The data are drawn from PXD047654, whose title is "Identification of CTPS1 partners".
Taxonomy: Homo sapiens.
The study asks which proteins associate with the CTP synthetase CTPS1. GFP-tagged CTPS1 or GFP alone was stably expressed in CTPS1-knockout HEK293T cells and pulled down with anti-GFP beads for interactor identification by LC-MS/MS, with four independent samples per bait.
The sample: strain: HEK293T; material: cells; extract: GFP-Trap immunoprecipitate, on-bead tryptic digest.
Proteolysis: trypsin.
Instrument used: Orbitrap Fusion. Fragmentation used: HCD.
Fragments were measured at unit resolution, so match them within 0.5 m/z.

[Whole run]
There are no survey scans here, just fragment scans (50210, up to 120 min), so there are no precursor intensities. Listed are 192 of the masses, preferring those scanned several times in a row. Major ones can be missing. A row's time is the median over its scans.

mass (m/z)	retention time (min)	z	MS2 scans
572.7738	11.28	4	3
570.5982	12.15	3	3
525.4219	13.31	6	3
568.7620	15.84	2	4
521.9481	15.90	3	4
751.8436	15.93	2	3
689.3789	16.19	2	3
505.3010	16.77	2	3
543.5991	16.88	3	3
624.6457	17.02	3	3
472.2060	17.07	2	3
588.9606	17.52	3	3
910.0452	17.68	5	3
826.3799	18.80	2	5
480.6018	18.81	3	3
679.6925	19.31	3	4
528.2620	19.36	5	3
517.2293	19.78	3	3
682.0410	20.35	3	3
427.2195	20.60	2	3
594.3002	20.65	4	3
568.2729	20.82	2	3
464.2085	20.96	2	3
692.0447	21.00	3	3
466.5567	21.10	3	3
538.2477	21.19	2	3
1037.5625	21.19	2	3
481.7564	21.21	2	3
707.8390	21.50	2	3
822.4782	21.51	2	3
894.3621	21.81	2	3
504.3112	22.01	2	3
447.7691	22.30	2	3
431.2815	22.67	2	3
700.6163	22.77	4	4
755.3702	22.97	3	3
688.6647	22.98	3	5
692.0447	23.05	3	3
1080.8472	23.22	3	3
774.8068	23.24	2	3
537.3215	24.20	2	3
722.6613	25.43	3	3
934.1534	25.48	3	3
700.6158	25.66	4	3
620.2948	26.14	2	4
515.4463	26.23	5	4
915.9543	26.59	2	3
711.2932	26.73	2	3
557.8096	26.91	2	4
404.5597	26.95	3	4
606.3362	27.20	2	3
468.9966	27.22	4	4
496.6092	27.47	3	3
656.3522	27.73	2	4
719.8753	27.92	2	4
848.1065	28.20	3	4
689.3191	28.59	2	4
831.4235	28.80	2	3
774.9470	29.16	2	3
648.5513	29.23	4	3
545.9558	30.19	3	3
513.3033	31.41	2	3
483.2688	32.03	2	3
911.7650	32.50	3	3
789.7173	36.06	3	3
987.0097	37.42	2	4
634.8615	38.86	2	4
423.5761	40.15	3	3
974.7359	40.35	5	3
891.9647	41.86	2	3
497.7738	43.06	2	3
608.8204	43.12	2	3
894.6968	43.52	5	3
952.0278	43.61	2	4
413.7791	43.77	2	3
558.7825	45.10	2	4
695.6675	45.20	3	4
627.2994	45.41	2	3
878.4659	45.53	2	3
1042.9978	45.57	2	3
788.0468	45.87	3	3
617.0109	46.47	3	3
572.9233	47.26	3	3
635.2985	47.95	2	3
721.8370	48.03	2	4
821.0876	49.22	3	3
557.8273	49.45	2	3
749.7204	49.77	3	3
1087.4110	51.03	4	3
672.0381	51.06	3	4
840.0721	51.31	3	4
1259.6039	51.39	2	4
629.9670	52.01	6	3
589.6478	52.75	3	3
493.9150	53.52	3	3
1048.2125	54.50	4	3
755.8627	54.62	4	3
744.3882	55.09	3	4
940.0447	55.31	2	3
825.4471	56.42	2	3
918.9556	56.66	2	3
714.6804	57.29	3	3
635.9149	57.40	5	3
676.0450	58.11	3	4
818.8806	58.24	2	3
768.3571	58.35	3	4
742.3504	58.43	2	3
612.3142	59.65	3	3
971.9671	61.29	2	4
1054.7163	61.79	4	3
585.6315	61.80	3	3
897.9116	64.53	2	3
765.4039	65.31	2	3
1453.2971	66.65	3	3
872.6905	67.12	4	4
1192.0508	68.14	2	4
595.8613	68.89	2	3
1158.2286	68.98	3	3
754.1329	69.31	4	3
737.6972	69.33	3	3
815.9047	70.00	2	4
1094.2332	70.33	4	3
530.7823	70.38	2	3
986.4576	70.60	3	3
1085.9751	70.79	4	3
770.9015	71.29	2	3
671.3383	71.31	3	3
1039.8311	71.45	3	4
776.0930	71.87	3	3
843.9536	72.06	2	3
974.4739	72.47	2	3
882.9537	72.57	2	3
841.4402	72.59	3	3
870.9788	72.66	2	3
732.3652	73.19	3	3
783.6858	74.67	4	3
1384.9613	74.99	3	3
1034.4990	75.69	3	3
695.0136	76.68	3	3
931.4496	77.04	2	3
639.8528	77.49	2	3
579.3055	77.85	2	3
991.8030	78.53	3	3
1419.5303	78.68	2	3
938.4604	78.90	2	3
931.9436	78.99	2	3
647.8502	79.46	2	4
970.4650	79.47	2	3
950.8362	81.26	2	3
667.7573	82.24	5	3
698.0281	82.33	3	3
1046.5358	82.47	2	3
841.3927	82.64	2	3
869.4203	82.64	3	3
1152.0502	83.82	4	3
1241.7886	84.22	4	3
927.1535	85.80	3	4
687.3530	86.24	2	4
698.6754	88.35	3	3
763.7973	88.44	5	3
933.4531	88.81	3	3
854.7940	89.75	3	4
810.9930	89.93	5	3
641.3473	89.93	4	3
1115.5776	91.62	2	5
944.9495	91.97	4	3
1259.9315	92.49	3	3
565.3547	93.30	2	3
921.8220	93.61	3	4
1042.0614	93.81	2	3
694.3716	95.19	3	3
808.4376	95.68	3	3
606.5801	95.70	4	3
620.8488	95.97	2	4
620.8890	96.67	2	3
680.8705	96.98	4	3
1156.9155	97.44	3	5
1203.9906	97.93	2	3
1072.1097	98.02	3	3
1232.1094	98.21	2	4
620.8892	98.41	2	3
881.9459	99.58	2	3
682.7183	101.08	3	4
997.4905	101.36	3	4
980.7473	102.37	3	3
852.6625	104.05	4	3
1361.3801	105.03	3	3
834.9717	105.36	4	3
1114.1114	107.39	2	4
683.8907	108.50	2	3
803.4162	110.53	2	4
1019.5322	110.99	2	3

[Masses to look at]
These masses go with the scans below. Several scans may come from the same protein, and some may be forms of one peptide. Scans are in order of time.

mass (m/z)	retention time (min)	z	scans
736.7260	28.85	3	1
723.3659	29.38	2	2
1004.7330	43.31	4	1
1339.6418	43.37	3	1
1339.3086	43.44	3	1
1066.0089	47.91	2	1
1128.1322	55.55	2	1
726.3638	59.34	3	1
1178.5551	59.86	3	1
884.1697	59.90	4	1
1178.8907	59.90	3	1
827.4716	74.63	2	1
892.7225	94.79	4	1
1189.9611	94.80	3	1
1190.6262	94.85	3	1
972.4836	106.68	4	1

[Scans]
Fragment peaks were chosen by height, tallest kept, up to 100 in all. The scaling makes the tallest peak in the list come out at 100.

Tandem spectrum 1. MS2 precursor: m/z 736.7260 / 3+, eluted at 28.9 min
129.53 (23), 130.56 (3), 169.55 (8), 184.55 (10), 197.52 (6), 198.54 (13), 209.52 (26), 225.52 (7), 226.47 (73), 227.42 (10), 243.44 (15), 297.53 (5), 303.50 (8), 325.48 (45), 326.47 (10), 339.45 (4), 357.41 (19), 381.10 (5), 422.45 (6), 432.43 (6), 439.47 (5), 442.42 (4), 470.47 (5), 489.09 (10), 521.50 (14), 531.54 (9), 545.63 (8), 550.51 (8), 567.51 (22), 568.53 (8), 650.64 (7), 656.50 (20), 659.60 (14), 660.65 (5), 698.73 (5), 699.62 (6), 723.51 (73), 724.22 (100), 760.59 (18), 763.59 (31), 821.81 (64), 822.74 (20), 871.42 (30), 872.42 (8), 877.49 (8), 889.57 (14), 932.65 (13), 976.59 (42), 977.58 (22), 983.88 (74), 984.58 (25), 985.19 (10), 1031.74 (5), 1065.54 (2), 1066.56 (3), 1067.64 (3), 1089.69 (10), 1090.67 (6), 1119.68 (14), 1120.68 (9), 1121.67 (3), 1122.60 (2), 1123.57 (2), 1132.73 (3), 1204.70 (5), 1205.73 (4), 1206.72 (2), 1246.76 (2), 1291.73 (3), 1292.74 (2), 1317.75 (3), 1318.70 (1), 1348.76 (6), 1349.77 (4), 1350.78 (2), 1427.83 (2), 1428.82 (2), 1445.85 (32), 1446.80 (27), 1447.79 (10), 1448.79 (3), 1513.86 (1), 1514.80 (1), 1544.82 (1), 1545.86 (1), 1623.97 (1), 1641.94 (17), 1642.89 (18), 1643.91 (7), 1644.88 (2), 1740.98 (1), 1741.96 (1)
Proposed sequence: NKPQVPVPGSDISETQVERK
Reliability: 0.99
Protein: PIN2/TERF1-interacting telomerase inhibitor 1 (PINX1, Q96BK5)
Annotated peaks:
303.50: y2
432.43: y3
531.54: y4
659.60: y5
760.59: y6
381.10: y6^2
889.57: y7
976.59: y8
489.09: y8^2
1089.69: y9
545.63: y9^2
1204.70: y10
1291.73: y11
1348.76: y12
1445.85: y13
723.51: y13^2
1641.94: y15
821.81: y15^2
1740.98: y16
871.42: y16^2
983.88: y18^2
656.50: y18^3
567.51: b5
763.59: b7
1119.68: b11
1031.74: b19^2
1427.83: y13-H2O
550.51: b5-NH3
568.53: b5 iso1
977.58: y8 iso1
1090.67: y9 iso1
1120.68: b11 iso1
1205.73: y10 iso1
1292.74: y11 iso1
1349.77: y12 iso1
1446.80: y13 iso1
1642.89: y15 iso1
1741.96: y16 iso1

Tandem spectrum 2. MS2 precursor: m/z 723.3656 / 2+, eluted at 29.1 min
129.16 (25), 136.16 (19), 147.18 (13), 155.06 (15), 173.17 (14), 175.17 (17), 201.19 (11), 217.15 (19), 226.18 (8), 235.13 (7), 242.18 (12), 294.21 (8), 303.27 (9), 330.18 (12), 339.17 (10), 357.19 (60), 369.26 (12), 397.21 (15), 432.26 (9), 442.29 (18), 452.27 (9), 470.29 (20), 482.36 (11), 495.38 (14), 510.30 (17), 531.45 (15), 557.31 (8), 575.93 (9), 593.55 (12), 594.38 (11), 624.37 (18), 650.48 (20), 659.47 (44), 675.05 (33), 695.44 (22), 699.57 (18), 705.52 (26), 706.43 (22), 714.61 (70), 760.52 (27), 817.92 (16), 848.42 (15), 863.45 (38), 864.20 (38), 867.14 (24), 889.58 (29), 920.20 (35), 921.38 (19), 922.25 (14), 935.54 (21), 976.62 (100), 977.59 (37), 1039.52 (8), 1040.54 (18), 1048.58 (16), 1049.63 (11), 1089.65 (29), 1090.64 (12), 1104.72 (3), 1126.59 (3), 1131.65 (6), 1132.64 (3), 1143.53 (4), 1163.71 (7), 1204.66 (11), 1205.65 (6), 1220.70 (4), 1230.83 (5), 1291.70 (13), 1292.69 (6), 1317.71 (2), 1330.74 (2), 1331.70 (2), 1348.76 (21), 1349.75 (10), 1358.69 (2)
Against scan 1, the neutral mass is about 762.44 Da lighter. Recurring here: that scan's y5, y6, y7, y8, y9, y10, y11 and y12. Shifted by that mass, divided by the ion's charge: that scan's b11 to 357.19 (b4 here), b19^2 to 650.48 (b12^2 here).
Proposed sequence: PGSDISETQVERK
Reliability: 0.99
Protein: PIN2/TERF1-interacting telomerase inhibitor 1 (PINX1, Q96BK5)
Annotated peaks:
147.18: y1
303.27: y2
432.26: y3
531.45: y4
659.47: y5
760.52: y6
889.58: y7
976.62: y8
1089.65: y9
1204.66: y10
1291.70: y11
1348.76: y12
675.05: y12^2
155.06: b2
242.18: b3
357.19: b4
470.29: b5
557.31: b6
1143.53: b11
650.48: b12^2
129.16: y1-H2O
1330.74: y12-H2O
1331.70: y12-NH3
339.17: b4-H2O
452.27: b5-H2O
1126.59: b11-NH3
442.29: a5
714.61: p-H2O^2
977.59: y8 iso1
1090.64: y9 iso1
1205.65: y10 iso1
1292.69: y11 iso1
1349.75: y12 iso1

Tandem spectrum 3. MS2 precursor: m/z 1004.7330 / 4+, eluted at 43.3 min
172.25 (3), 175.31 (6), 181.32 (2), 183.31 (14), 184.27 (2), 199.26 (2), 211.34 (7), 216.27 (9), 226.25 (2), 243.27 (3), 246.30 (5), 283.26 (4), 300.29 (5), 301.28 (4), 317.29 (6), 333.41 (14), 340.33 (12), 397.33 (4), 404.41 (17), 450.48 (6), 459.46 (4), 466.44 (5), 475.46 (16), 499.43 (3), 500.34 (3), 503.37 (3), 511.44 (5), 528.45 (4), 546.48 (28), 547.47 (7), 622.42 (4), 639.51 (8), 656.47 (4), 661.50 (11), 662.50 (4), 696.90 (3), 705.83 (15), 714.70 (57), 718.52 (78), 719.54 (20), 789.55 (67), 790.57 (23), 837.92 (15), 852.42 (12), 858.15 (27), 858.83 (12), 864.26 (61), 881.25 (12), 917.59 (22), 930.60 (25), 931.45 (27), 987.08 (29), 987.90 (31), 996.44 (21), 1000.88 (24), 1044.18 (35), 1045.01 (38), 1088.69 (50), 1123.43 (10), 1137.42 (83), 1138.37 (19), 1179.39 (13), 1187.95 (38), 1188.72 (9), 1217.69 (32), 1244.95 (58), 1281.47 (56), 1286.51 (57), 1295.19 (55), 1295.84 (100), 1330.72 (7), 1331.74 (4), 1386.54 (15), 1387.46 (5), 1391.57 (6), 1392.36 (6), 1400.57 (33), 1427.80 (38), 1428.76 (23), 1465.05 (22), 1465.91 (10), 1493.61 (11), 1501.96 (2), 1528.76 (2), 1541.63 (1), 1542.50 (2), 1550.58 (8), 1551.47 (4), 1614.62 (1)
Proposed sequence: FREIQQELSSGRNEGQLNGETNTPIEGNQAGDAAASAR
Reliability: 0.99
Protein: Protein SON (SON, P18583)
Annotated peaks:
175.31: y1
246.30: y2
333.41: y3
404.41: y4
475.46: y5
661.50: y7
718.52: y8
789.55: y9
917.59: y10
459.46: y10^2
1088.69: y12
1217.69: y13
1330.72: y14
1427.80: y15
714.70: y15^2
466.44: b7^2
837.92: b14^2
930.60: b16^2
987.08: b17^2
1044.18: b18^2
1137.42: b20^2
1187.95: b21^2
1244.95: b22^2
1295.19: b23^2
1400.57: b25^2
1465.05: b26^2
1493.61: b27^2
1550.58: b28^2
1281.47: b37^3
656.47: b5-H2O
1286.51: b23-H2O^2
546.48: y6 or b4
662.50: y7 iso1
719.54: y8 iso1
790.57: y9 iso1
1331.74: y14 iso1
1428.76: y15 iso1

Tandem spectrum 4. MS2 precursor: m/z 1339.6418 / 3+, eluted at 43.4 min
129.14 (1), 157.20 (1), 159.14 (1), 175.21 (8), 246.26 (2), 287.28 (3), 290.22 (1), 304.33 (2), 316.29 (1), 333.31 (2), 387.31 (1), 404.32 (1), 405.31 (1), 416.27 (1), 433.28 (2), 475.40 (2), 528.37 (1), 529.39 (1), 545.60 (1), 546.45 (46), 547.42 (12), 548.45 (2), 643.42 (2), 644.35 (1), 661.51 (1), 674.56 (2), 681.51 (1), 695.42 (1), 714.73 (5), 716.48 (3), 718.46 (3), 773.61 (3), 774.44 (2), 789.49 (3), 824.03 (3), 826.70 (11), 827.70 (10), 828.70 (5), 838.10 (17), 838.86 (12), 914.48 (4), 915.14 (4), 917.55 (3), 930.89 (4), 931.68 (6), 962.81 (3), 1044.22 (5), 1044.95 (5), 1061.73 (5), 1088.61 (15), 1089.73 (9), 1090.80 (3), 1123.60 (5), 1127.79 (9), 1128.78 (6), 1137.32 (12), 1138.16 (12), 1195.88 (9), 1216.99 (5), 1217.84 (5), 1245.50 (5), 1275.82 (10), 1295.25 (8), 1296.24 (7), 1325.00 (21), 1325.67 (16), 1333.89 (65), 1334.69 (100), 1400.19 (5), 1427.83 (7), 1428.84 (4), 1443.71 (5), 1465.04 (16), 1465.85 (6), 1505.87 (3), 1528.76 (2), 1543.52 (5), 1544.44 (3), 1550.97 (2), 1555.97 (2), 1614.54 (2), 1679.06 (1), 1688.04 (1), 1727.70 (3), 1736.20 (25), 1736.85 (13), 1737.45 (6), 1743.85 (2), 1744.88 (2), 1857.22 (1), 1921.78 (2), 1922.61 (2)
Proposed sequence: FREIQQELSSGRNEGQLN[Deamidated]GETNTPIEGNQAGDAAASAR
Reliability: 0.35
Other contenders: FREIQQELSSGRNEGQLNGETNTPIEGNQAGDAAASAR with an M+1 precursor (0.25); FREIQQELSSGRNEGQ[Deamidated]LNGETNTPIEGNQAGDAAASAR (0.15); FREIQQELSSGRN[Deamidated]EGQLNGETNTPIEGNQAGDAAASAR (0.15)
Protein: Protein SON (SON, P18583)
Annotated peaks, taking the likeliest candidate:
175.21: y1
246.26: y2
333.31: y3
404.32: y4
475.40: y5
718.46: y8
789.49: y9
917.55: y10
1088.61: y12
1427.83: y15
1743.85: y18
1400.19: y28^2
1443.71: y29^2
1195.88: y35^3
304.33: b2
433.28: b3
674.56: b5
931.68: b7
1275.82: b11
716.48: b12^2
773.61: b13^2
838.10: b14^2
1245.50: b22^2
1465.04: b26^2
1550.97: b28^2
287.28: b2-NH3
914.48: b7-NH3
546.45: y6 or b4
1736.20: y34^2 or b32^2
1333.89: p-H2O^3
1089.73: y12 iso1
1428.84: y15 iso1
1744.88: y18 iso1

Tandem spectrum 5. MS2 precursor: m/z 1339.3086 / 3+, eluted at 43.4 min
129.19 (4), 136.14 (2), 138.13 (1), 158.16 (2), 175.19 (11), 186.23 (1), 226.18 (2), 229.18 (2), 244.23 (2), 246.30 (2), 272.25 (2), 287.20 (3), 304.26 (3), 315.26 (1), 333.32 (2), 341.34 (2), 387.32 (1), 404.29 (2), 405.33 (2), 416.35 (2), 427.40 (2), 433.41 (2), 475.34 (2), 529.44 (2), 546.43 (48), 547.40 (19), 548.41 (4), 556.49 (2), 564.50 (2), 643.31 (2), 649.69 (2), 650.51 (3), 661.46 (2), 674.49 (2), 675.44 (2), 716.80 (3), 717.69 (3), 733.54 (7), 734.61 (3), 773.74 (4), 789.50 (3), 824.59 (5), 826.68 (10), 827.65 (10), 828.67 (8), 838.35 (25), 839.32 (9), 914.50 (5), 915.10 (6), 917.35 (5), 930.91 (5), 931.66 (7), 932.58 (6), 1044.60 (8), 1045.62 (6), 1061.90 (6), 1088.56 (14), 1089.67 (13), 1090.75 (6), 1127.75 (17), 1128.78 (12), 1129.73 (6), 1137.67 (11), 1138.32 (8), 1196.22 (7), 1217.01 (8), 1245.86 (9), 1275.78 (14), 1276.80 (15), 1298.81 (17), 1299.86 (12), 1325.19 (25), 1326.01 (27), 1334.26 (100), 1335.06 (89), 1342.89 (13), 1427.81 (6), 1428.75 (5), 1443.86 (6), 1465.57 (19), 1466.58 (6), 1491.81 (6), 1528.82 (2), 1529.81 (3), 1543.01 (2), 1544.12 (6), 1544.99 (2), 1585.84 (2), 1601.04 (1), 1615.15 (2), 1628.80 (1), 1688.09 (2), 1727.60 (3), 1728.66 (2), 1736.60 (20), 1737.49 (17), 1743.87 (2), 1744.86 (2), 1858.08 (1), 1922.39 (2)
Same neutral mass as scan 3, in a different charge state and at about the same time. Recurring here: scan 3's y2, y3, y4, y5, y7, y9, y12 and y15.
Proposed sequence: FREIQQELSSGRNEGQLNGETNTPIEGNQAGDAAASAR
Reliability: 0.99
Protein: Protein SON (SON, P18583)
Annotated peaks:
175.19: y1
246.30: y2
333.32: y3
404.29: y4
475.34: y5
661.46: y7
789.50: y9
1088.56: y12
1427.81: y15
304.26: b2
433.41: b3
674.49: b5
931.66: b7
1044.60: b8
1275.78: b11
773.74: b13^2
838.35: b14^2
158.16: y1-NH3
287.20: b2-NH3
416.35: b3-NH3
405.33: a3
546.43: y6 or b4
1045.62: b8 iso1
1428.75: y15 iso1

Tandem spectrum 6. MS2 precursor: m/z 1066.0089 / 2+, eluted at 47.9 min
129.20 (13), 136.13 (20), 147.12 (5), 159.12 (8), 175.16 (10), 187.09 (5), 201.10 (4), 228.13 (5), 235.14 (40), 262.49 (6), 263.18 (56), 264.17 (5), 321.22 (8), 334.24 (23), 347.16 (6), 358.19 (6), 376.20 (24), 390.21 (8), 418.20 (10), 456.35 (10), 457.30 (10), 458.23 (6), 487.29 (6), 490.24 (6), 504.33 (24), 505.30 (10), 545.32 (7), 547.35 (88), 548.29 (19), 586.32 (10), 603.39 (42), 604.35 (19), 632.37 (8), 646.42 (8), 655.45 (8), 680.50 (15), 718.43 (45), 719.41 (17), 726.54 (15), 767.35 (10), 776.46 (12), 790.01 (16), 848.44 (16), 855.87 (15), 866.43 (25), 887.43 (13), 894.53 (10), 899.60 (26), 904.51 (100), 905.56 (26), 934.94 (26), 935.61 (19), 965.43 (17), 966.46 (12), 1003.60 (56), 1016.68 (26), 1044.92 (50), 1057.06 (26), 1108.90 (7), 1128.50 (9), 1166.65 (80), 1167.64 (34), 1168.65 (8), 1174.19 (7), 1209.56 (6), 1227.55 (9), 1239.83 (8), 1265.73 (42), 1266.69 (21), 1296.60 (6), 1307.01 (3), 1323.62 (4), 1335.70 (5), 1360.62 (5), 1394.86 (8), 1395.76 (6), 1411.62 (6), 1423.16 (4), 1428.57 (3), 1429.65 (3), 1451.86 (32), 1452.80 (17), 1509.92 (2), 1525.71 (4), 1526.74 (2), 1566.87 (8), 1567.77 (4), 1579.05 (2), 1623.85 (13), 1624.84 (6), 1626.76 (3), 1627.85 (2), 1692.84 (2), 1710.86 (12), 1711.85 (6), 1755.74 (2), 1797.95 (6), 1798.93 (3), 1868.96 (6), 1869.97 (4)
Proposed sequence: VYASSGDGEVYVWDVNSRK
Reliability: 0.99
Protein: U3 small nucleolar RNA-associated protein 18 homolog (UTP18, Q9Y5J1)
Annotated peaks:
147.12: y1
390.21: y3
504.33: y4
603.39: y5
718.43: y6
904.51: y7
1003.60: y8
1166.65: y9
1265.73: y10
1394.86: y11
1451.86: y12
726.54: y12^2
1566.87: y13
1623.85: y14
1710.86: y15
855.87: y15^2
1797.95: y16
899.60: y16^2
1868.96: y17
934.94: y17^2
1016.68: y18^2
263.18: b2
334.24: b3
680.50: b7
866.43: b9
965.43: b10
1128.50: b11
1227.55: b12
129.20: y1-H2O
487.29: y4-NH3
586.32: y5-NH3
887.43: y7-NH3
1692.84: y15-H2O
490.24: b5-H2O
547.35: b6-H2O
848.44: b9-H2O
1209.56: b12-H2O
235.14: a2
1057.06: p-H2O^2
136.13: imm. Y
159.12: imm. W
505.30: y4 iso1
548.29: b6-H2O iso1
604.35: y5 iso1
905.56: y7 iso1
966.46: b10 iso1
1167.64: y9 iso1
1266.69: y10 iso1
1452.80: y12 iso1
1567.77: y13 iso1
1624.84: y14 iso1
1711.85: y15 iso1
1798.93: y16 iso1
1869.97: y17 iso1

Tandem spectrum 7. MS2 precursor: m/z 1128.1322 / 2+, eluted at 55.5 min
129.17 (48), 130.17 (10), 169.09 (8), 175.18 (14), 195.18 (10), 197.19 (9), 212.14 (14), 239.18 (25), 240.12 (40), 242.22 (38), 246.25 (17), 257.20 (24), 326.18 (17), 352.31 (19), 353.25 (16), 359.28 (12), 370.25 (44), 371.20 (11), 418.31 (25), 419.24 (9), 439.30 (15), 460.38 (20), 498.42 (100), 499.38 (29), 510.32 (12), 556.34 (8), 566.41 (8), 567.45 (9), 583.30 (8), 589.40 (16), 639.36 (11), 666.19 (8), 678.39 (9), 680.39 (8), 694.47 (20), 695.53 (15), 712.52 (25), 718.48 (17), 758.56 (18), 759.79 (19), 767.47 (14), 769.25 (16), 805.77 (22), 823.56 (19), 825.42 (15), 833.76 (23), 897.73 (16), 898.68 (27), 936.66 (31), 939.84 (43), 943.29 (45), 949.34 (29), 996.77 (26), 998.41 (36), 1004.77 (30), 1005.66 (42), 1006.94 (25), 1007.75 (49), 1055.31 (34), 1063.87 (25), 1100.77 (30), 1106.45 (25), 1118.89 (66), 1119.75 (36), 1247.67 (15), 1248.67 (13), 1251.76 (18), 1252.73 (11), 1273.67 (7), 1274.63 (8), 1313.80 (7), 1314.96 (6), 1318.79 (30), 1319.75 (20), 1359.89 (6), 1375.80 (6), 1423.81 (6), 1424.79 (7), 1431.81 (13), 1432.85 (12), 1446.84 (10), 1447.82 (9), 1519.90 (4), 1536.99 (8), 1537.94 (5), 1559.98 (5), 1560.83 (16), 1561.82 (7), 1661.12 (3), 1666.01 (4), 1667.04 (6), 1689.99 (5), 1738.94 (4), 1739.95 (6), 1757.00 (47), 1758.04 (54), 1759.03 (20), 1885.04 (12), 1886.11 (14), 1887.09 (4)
Proposed sequence: KLQKPVEIAEDATLEETLVK with an M+1 precursor
Reliability: 0.99
Protein: PIN2/TERF1-interacting telomerase inhibitor 1 (PINX1, Q96BK5)
Annotated peaks:
246.25: y2
359.28: y3
460.38: y4
589.40: y5
718.48: y6
1247.67: y11
1318.79: y12
1431.81: y13
1560.83: y14
1757.00: y16
1885.04: y17
943.29: y17^2
1063.87: y19^2
242.22: b2
370.25: b3
498.42: b4
694.47: b6
823.56: b7
936.66: b8
1007.75: b9
1251.76: b11
1423.81: b13
712.52: b13^2
1536.99: b14
769.25: b14^2
1666.01: b15
833.76: b15^2
129.17: y1-H2O
1738.94: y16-H2O
1739.95: y16-NH3
352.31: b3-H2O
1519.90: b14-NH3
567.45: a5
1118.89: p-H2O^2
371.20: b3 iso1
499.38: b4 iso1
1248.67: y11 iso1
1252.73: b11 iso1
1319.75: y12 iso1
1432.85: y13 iso1
1537.94: b14 iso1
1561.82: y14 iso1
1758.04: y16 iso1
1886.11: y17 iso1

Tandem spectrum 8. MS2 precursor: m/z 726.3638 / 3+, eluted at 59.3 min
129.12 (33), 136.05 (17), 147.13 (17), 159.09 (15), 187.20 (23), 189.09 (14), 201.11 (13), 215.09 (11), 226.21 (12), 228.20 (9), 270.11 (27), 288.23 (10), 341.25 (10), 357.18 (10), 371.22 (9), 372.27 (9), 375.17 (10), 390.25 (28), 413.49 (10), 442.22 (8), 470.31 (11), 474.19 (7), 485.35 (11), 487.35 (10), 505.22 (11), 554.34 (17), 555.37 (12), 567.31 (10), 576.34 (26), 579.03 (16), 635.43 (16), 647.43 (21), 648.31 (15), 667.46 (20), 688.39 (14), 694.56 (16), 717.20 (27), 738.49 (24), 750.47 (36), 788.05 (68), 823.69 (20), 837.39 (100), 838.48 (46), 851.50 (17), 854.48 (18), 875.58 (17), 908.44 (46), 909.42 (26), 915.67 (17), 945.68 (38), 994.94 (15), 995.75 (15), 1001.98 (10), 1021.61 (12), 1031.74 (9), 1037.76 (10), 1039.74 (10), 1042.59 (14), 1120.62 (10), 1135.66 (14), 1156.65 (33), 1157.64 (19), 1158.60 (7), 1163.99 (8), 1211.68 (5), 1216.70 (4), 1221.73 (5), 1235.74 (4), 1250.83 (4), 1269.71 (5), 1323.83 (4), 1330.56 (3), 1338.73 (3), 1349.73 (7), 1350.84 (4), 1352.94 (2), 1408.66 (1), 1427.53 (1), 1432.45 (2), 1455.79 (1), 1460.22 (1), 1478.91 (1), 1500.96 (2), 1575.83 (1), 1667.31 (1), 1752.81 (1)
Proposed sequence: STVSLDPKDVNLASCAADGSVK
Reliability: 0.99
Protein: U4/U6 small nuclear ribonucleoprotein Prp4 (PRPF4, O43172)
Annotated peaks:
147.13: y1
390.25: y4
505.22: y5
576.34: y6
647.43: y7
750.47: y8
837.39: y9
908.44: y10
1021.61: y11
1135.66: y12
1349.73: y14
788.05: y16^2
945.68: y19^2
994.94: y20^2
189.09: b2
288.23: b3
375.17: b4
1042.59: b10
1156.65: b11
579.03: b11^2
1269.71: b12
635.43: b12^2
129.12: y1-H2O
228.20: y2-H2O
1216.70: y13-H2O
270.11: b3-H2O
357.18: b4-H2O
470.31: b5-H2O
1323.83: b13-NH3
487.35: y5-H2O or y15-H2O^3
838.48: y9 iso1
909.42: y10 iso1
1157.64: b11 iso1
1350.84: y14 iso1

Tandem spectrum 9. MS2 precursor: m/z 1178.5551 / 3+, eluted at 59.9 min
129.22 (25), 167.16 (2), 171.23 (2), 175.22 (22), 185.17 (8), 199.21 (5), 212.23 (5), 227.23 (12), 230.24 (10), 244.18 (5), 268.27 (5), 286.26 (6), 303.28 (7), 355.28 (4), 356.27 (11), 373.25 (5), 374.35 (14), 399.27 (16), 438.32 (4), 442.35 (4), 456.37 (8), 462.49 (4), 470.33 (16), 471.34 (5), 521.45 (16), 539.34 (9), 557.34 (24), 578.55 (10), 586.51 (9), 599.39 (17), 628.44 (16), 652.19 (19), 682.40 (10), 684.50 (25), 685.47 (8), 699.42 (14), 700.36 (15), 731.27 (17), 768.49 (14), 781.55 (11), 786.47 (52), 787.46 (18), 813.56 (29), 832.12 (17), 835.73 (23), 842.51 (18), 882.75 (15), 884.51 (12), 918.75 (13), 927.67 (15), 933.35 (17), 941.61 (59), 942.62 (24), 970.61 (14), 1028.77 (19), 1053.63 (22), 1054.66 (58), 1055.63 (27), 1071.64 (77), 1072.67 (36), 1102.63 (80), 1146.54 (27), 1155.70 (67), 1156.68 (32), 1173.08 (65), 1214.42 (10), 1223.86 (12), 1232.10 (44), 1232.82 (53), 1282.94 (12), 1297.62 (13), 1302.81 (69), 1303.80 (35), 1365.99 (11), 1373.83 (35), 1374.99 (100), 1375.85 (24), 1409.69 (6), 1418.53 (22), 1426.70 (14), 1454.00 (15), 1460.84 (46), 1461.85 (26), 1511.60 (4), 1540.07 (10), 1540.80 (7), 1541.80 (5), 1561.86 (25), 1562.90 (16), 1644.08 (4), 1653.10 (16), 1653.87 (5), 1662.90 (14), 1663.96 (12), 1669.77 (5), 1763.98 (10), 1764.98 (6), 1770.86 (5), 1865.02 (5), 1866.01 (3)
Proposed sequence: KTPEGDASPSTPEENETTTTSAFTIQEYFAKR
Reliability: 0.99
Protein: PIN2/TERF1-interacting telomerase inhibitor 1 (PINX1, Q96BK5)
Annotated peaks:
175.22: y1
303.28: y2
374.35: y3
521.45: y4
684.50: y5
813.56: y6
941.61: y7
1054.66: y8
1155.70: y9
578.55: y9^2
1302.81: y10
652.19: y10^2
1373.83: y11
1460.84: y12
731.27: y12^2
1561.86: y13
781.55: y13^2
1662.90: y14
832.12: y14^2
1763.98: y15
882.75: y15^2
1865.02: y16
933.35: y16^2
1232.10: y21^2
1282.94: y22^2
884.51: y23^3
1374.99: y24^2
1418.53: y25^2
1454.00: y26^2
1511.60: y27^2
1540.07: y28^2
1653.10: y30^2
1102.63: y30^3
230.24: b2
456.37: b4
628.44: b6
699.42: b7
786.47: b8
442.35: b9^2
970.61: b10
1071.64: b11
1297.62: b13
1426.70: b14
1540.80: b15
1669.77: b16
835.73: b16^2
1770.86: b17
286.26: y2-NH3
356.27: y3-H2O
1365.99: y24-H2O^2
1644.08: y30-H2O^2
212.23: b2-H2O
438.32: b4-H2O
682.40: b7-NH3
768.49: b8-H2O
1053.63: b11-H2O
927.67: b18-H2O^2
1028.77: b20-H2O^2
685.47: y5 iso1
787.46: b8 iso1
942.62: y7 iso1
1055.63: y8 iso1
1072.67: b11 iso1
1156.68: y9 iso1
1303.80: y10 iso1
1461.85: y12 iso1
1541.80: b15 iso1
1562.90: y13 iso1
1663.96: y14 iso1
1764.98: y15 iso1
1866.01: y16 iso1

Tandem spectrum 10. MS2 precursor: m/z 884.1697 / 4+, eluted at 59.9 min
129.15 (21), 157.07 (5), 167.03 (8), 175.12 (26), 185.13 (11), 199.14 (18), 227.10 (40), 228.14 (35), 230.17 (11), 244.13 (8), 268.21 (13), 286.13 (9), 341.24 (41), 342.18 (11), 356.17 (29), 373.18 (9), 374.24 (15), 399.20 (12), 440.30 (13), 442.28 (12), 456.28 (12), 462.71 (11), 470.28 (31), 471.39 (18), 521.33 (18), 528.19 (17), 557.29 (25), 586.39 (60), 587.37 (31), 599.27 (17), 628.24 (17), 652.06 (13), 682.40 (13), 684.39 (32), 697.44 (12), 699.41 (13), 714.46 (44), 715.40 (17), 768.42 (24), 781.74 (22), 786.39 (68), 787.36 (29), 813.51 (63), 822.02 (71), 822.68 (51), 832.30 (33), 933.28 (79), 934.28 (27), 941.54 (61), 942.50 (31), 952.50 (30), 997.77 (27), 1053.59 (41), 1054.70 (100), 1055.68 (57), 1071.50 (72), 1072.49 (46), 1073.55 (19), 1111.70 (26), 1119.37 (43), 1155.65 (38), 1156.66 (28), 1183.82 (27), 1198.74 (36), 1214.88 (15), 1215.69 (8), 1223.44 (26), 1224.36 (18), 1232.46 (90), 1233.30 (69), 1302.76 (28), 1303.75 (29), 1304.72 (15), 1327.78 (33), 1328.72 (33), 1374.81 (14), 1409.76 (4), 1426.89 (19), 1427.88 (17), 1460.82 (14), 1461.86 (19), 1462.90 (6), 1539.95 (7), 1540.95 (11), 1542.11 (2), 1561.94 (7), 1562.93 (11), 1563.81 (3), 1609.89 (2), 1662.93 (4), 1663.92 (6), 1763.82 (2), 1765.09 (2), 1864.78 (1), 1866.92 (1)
Same neutral mass as scan 9, at another charge and at about the same time. Recurring here: scan 9's y12, y13, y14, y15, y16^2, y21^2, y24^2 and y28^2.
Proposed sequence: KTPEGDASPSTPEENETTTTSAFTIQEYFAKR
Reliability: 0.99
Protein: PIN2/TERF1-interacting telomerase inhibitor 1 (PINX1, Q96BK5)
Annotated peaks:
175.12: y1
374.24: y3
521.33: y4
684.39: y5
813.51: y6
941.54: y7
1155.65: y9
1302.76: y10
652.06: y10^2
1460.82: y12
1561.94: y13
1662.93: y14
1763.82: y15
933.28: y16^2
997.77: y17^2
1119.37: y19^2
1183.82: y20^2
1232.46: y21^2
822.02: y21^3
1374.81: y24^2
1539.95: y28^2
230.17: b2
456.28: b4
628.24: b6
699.41: b7
786.39: b8
442.28: b9^2
1071.50: b11
157.07: y1-H2O
286.13: y2-NH3
356.17: y3-H2O
682.40: b7-NH3
768.42: b8-H2O
952.50: b10-H2O
1054.70: y18^2 or y8
787.36: b8 iso1
942.50: y7 iso1
1072.49: b11 iso1
1156.66: y9 iso1
1303.75: y10 iso1

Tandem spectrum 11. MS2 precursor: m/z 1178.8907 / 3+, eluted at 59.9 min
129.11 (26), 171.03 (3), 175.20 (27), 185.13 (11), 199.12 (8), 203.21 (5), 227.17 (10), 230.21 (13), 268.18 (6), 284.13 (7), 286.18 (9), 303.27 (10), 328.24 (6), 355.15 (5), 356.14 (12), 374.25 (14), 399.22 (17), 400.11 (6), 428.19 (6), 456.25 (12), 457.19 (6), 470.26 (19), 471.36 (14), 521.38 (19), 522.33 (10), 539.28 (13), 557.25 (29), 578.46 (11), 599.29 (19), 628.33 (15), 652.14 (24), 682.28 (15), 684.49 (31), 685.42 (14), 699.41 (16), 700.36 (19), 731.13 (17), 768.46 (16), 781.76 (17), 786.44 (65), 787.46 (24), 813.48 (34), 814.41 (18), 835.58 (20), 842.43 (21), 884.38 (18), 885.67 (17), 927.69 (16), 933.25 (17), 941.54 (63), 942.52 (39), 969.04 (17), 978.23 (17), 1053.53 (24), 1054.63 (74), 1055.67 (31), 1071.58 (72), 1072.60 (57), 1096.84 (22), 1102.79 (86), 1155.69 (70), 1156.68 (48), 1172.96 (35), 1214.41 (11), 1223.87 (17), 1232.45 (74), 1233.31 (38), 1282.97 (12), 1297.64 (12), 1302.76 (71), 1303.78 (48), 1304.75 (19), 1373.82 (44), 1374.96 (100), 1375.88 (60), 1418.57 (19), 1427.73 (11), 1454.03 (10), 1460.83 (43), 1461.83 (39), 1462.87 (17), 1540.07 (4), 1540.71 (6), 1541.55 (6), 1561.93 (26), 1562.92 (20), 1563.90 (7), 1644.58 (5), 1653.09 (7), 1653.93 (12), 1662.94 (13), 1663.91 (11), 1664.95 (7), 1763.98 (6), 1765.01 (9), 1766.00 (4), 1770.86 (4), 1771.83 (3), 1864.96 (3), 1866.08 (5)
Proposed sequence: KTPEGDASPSTPEENETTTTSAFTIQEYFAKR with an M+1 precursor
Reliability: 0.85
Other contenders: KTPEGDASPSTPEEN[Deamidated]ETTTTSAFTIQEYFAKR (0.10)
Protein: PIN2/TERF1-interacting telomerase inhibitor 1 (PINX1, Q96BK5)
Annotated peaks, taking the likeliest candidate:
175.20: y1
303.27: y2
374.25: y3
521.38: y4
684.49: y5
813.48: y6
941.54: y7
1054.63: y8
1155.69: y9
578.46: y9^2
1302.76: y10
652.14: y10^2
1373.82: y11
1460.83: y12
731.13: y12^2
1561.93: y13
781.76: y13^2
1662.94: y14
1763.98: y15
1864.96: y16
933.25: y16^2
1232.45: y21^2
1282.97: y22^2
1374.96: y24^2
1418.57: y25^2
1454.03: y26^2
1540.07: y28^2
1653.09: y30^2
230.21: b2
456.25: b4
628.33: b6
699.41: b7
786.44: b8
1071.58: b11
1297.64: b13
1540.71: b15
835.58: b16^2
1770.86: b17
286.18: y2-NH3
682.28: b7-NH3
768.46: b8-H2O
1053.53: b11-H2O
927.69: b18-H2O^2
978.23: b19-H2O^2
1172.96: p-H2O^3
685.42: y5 iso1
787.46: b8 iso1
814.41: y6 iso1
942.52: y7 iso1
1055.67: y8 iso1
1072.60: b11 iso1
1156.68: y9 iso1
1303.78: y10 iso1
1461.83: y12 iso1
1541.55: b15 iso1
1562.92: y13 iso1
1663.91: y14 iso1
1771.83: b17 iso1

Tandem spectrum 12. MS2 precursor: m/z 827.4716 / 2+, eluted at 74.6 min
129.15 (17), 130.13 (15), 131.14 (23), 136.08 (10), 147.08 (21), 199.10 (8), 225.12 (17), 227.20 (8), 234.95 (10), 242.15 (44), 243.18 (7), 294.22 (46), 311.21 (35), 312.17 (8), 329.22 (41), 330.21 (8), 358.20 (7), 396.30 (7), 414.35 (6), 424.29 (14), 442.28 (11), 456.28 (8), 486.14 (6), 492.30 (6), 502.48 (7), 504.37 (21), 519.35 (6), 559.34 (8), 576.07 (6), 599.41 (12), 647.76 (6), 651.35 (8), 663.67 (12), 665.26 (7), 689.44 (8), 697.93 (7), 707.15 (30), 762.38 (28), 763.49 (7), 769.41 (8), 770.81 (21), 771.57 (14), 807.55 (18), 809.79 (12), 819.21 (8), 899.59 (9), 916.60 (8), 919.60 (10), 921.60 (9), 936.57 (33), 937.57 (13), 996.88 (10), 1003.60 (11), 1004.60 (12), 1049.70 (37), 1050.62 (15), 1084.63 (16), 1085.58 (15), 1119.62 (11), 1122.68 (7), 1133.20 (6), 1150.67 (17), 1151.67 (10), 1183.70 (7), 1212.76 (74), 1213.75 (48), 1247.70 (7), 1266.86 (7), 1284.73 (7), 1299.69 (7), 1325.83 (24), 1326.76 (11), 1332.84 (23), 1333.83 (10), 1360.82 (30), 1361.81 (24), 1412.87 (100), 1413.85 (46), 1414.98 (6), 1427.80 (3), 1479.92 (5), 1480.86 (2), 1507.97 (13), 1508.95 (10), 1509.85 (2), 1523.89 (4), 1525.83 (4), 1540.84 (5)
Proposed sequence: IQSIYLERFPIFK
Reliability: 0.99
Protein: U3 small nucleolar RNA-associated protein 18 homolog (UTP18, Q9Y5J1)
Annotated peaks:
147.08: y1
294.22: y2
504.37: y4
651.35: y5
807.55: y6
936.57: y7
1049.70: y8
1212.76: y9
1325.83: y10
663.67: y10^2
1412.87: y11
707.15: y11^2
1540.84: y12
242.15: b2
329.22: b3
442.28: b4
1003.60: b8
502.48: b8^2
1150.67: b9
1247.70: b10
1360.82: b11
1507.97: b12
129.15: y1-H2O
919.60: y7-NH3
697.93: y11-H2O^2
1523.89: y12-NH3
225.12: b2-NH3
311.21: b3-H2O
424.29: b4-H2O
414.35: a4
1122.68: a9
1332.84: a11
1479.92: a12
136.08: imm. Y
937.57: y7 iso1
1050.62: y8 iso1
1151.67: b9 iso1
1213.75: y9 iso1
1326.76: y10 iso1
1361.81: b11 iso1
1413.85: y11 iso1
1508.95: b12 iso1

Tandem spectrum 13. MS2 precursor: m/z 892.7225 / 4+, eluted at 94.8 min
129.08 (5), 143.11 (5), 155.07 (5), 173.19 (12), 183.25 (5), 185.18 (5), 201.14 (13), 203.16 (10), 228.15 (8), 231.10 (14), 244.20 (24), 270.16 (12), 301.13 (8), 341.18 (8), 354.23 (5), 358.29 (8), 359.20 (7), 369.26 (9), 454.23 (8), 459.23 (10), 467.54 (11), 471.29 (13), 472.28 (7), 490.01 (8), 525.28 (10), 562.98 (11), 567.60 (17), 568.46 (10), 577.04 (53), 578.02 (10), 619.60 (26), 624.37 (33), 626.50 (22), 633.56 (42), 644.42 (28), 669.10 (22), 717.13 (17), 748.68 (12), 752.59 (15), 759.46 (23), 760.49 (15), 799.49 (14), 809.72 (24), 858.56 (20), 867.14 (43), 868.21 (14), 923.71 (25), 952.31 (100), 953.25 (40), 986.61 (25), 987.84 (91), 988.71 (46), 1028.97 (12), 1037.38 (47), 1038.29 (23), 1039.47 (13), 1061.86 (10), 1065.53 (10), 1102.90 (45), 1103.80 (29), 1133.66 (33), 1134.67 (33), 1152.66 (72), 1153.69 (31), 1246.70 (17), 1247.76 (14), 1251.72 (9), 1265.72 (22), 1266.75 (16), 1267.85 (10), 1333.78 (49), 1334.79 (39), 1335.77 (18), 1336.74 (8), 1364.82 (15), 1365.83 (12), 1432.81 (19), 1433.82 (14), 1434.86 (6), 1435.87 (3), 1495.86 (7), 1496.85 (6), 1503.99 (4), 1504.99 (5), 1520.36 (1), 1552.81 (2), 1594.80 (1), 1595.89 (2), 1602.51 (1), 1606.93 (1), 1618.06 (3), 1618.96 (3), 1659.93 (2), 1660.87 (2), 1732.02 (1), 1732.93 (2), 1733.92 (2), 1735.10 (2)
Proposed sequence: ISSVQFHPGAQIVMVAGLDNAVSLFQVDGKTNPK
Reliability: 0.99
Protein: U3 small nucleolar RNA-associated protein 18 homolog (UTP18, Q9Y5J1)
Annotated peaks:
244.20: y2
358.29: y3
459.23: y4
644.42: y6
759.46: y7
858.56: y8
986.61: y9
1133.66: y10
567.60: y10^2
1246.70: y11
1333.78: y12
1432.81: y13
717.13: y13^2
1503.99: y14
752.59: y14^2
1618.06: y15
809.72: y15^2
1732.93: y16
867.14: y16^2
923.71: y17^2
952.31: y18^2
987.84: y19^2
1102.90: y21^2
201.14: b2
799.49: b7
577.04: b11^2
1265.72: b12
633.56: b12^2
1364.82: b13
1495.86: b14
748.68: b14^2
129.08: y1-H2O
341.18: y3-NH3
626.50: y6-H2O
183.25: b2-H2O
270.16: b3-H2O
369.26: b4-H2O
173.19: a2
1037.38: y20^2 or b30^3
1247.76: y11 iso1
1266.75: b12 iso1
1334.79: y12 iso1
1365.83: b13 iso1
1433.82: y13 iso1
1496.85: b14 iso1
1618.96: y15 iso1
1733.92: y16 iso1

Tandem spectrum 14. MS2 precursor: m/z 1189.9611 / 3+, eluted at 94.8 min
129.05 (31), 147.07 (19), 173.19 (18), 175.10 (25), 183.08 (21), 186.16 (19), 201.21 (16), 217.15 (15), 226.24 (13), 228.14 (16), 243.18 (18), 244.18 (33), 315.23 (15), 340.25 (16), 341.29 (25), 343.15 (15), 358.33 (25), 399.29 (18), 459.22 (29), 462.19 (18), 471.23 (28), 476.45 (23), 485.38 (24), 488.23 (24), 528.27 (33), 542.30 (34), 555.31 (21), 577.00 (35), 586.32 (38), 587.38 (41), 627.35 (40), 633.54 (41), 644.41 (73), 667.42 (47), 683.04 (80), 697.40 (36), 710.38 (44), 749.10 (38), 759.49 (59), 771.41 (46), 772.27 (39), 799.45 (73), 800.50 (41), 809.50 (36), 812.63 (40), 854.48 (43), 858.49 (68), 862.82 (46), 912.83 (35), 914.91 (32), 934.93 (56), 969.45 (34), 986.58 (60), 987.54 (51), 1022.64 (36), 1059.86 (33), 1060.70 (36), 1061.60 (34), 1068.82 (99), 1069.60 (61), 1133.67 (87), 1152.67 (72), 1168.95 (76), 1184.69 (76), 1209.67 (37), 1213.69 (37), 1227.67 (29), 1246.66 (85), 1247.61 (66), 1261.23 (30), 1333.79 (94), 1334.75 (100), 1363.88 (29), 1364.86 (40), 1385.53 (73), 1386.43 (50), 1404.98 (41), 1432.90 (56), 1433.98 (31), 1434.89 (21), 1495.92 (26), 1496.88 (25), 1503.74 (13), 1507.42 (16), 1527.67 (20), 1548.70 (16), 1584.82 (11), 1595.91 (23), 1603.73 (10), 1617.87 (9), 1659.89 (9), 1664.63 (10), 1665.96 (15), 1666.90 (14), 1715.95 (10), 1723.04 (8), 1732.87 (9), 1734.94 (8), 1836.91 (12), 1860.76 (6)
The same neutral mass as scan 13, at another charge and at about the same time. The peaks in common include that scan's y10, y11, y12, y13, y14, y15, y15^2 and y16.
Proposed sequence: ISSVQFHPGAQIVMVAGLDNAVSLFQVDGKTNPK
Reliability: 0.99
Protein: U3 small nucleolar RNA-associated protein 18 homolog (UTP18, Q9Y5J1)
Annotated peaks:
147.07: y1
244.18: y2
358.33: y3
459.22: y4
587.38: y5
644.41: y6
759.49: y7
858.49: y8
986.58: y9
1133.67: y10
1246.66: y11
1333.79: y12
667.42: y12^2
1432.90: y13
1503.74: y14
1617.87: y15
809.50: y15^2
1732.87: y16
1385.53: y27^2
1527.67: y29^2
201.21: b2
799.45: b7
577.00: b11^2
633.54: b12^2
1364.86: b13
683.04: b13^2
1495.92: b14
1665.96: b16
1723.04: b17
1068.82: b21^2
226.24: y2-H2O
340.25: y3-H2O
341.29: y3-NH3
1715.95: y16-NH3
183.08: b2-H2O
173.19: a2
800.50: b7 iso1
1247.61: y11 iso1
1433.98: y13 iso1
1496.88: b14 iso1
1666.90: b16 iso1

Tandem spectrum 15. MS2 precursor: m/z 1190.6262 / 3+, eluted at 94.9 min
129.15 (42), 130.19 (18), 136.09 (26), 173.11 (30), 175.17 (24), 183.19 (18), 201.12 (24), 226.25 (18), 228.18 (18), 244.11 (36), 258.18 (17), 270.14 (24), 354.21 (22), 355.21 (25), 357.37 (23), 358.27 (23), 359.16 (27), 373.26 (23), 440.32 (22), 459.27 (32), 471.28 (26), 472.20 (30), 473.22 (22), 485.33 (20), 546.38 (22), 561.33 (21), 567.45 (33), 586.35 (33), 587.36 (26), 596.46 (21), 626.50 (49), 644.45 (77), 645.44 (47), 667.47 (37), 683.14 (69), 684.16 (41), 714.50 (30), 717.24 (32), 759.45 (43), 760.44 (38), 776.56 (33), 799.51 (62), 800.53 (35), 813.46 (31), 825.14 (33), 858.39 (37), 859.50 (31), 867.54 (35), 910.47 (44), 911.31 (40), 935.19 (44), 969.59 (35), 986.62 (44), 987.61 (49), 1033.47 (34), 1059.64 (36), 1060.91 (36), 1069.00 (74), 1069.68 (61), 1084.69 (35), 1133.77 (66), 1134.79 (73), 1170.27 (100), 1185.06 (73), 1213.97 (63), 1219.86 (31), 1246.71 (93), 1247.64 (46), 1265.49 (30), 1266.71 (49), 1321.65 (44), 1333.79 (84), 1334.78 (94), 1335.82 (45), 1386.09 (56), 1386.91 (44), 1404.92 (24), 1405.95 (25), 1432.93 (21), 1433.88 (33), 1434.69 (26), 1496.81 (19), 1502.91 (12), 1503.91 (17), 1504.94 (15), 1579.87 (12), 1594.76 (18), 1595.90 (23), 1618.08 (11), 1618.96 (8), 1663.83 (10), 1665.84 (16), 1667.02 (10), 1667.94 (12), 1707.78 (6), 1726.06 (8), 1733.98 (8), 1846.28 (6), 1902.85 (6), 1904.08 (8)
Proposed sequence: ISSVQFHPGAQIVMVAGLDN[Deamidated]AVSLFQVDGKTNPK with an M+1 precursor
Reliability: 0.60
Other contenders: ISSVQFHPGAQ[Deamidated]IVMVAGLDNAVSLFQVDGKTNPK with an M+1 precursor (0.20); ISSVQFHPGAQIVMVAGLDNAVSLFQVDGKTNPK with an M+2 precursor (0.05)
Protein: U3 small nucleolar RNA-associated protein 18 homolog (UTP18, Q9Y5J1)
Annotated peaks, taking the likeliest candidate:
244.11: y2
358.27: y3
459.27: y4
644.45: y6
759.45: y7
986.62: y9
1133.77: y10
567.45: y10^2
1246.71: y11
1333.79: y12
667.47: y12^2
1432.93: y13
1503.91: y14
1618.96: y15
1733.98: y16
1904.08: y18
1386.09: y27^2
201.12: b2
258.18: b5^2
799.51: b7
683.14: b13^2
1665.84: b16
1033.47: b20^2
1069.00: b21^2
1405.95: b27^2
1663.83: b32^2
129.15: y1-H2O
226.25: y2-H2O
183.19: b2-H2O
270.14: b3-H2O
173.11: a2
800.53: b7 iso1
1247.64: y11 iso1
1504.94: y14 iso1
1667.02: b16 iso1

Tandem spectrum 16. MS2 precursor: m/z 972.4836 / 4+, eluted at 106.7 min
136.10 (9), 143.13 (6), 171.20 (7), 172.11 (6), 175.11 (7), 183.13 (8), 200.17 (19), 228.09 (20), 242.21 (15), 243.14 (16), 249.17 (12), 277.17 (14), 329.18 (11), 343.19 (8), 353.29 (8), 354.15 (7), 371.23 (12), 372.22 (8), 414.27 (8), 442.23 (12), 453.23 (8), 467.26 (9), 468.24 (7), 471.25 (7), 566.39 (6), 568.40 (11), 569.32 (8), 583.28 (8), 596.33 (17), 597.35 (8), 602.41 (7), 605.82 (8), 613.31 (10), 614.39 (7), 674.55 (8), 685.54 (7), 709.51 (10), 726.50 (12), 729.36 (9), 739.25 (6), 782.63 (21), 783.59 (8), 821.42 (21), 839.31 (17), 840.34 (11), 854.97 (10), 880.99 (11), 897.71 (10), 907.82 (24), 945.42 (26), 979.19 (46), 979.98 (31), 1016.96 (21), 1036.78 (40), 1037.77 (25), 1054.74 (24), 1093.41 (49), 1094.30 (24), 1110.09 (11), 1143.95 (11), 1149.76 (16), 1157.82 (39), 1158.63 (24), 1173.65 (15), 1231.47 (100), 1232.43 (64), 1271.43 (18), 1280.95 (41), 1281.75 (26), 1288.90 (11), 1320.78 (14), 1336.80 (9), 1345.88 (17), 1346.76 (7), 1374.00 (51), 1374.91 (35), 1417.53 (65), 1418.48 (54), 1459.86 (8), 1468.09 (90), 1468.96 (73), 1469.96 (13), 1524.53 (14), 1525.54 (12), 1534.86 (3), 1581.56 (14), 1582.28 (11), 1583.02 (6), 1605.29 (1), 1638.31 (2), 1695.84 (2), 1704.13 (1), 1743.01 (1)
Proposed sequence: AGIEAGNINITSGEVFEIEEHISERQAEVLAEFER
Reliability: 0.99
Protein: U4/U6 small nuclear ribonucleoprotein Prp4 (PRPF4, O43172)
Annotated peaks:
175.11: y1
674.55: y11^2
739.25: y12^2
782.63: y13^2
1036.78: y17^2
1093.41: y18^2
729.36: y18^3
1157.82: y19^2
1231.47: y20^2
821.42: y20^3
1280.95: y21^2
1374.00: y23^2
1417.53: y24^2
945.42: y24^3
1468.09: y25^2
979.19: y25^3
1524.53: y26^2
1581.56: y27^2
1638.31: y28^2
242.21: b3
371.23: b4
442.23: b5
613.31: b7
726.50: b8
1173.65: y10-H2O
353.29: b4-H2O
343.19: a4
414.27: a5
471.25: a6
596.33: b7-NH3 or y10^2
1054.74: b11 or y27^3

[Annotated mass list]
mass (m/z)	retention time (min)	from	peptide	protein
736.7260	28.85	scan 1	NKPQVPVPGSDISETQVERK	PINX1
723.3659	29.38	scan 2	PGSDISETQVERK	PINX1
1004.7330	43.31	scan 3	FREIQQELSSGRNEGQLNGETNTPIEGNQAGDAAASAR	SON
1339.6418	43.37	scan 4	FREIQQELSSGRNEGQLN[Deamidated]GETNTPIEGNQAGDAAASAR (modification uncertain)	SON
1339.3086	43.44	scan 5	FREIQQELSSGRNEGQLNGETNTPIEGNQAGDAAASAR	SON
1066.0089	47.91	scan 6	VYASSGDGEVYVWDVNSRK	UTP18
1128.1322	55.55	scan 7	KLQKPVEIAEDATLEETLVK with an M+1 precursor	PINX1
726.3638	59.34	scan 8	STVSLDPKDVNLASCAADGSVK	PRPF4
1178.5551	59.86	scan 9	KTPEGDASPSTPEENETTTTSAFTIQEYFAKR	PINX1
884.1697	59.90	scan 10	KTPEGDASPSTPEENETTTTSAFTIQEYFAKR	PINX1
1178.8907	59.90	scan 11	KTPEGDASPSTPEENETTTTSAFTIQEYFAKR with an M+1 precursor	PINX1
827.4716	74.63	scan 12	IQSIYLERFPIFK	UTP18
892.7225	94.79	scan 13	ISSVQFHPGAQIVMVAGLDNAVSLFQVDGKTNPK	UTP18
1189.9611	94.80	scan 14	ISSVQFHPGAQIVMVAGLDNAVSLFQVDGKTNPK	UTP18
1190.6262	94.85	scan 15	ISSVQFHPGAQIVMVAGLDN[Deamidated]AVSLFQVDGKTNPK with an M+1 precursor (uncertain)	UTP18
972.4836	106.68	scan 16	AGIEAGNINITSGEVFEIEEHISERQAEVLAEFER	PRPF4

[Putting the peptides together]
- Scans 1, 2, 7, 9, 10 and 11: 4 peptides of PIN2/TERF1-interacting telomerase inhibitor 1 (PINX1, Q96BK5). These scans cover residues 154-185, 191-210 and 301-320 of its 328 residues.
- Scans 6, 12, 13, 14 and 15: 3 peptides of U3 small nucleolar RNA-associated protein 18 homolog (UTP18, Q9Y5J1). These scans cover residues 254-300 and 397-415 of its 556 residues.
- Scans 8 and 16: 2 peptides of U4/U6 small nuclear ribonucleoprotein Prp4 (PRPF4, O43172). These scans cover residues 58-92 and 285-306 of its 522 residues.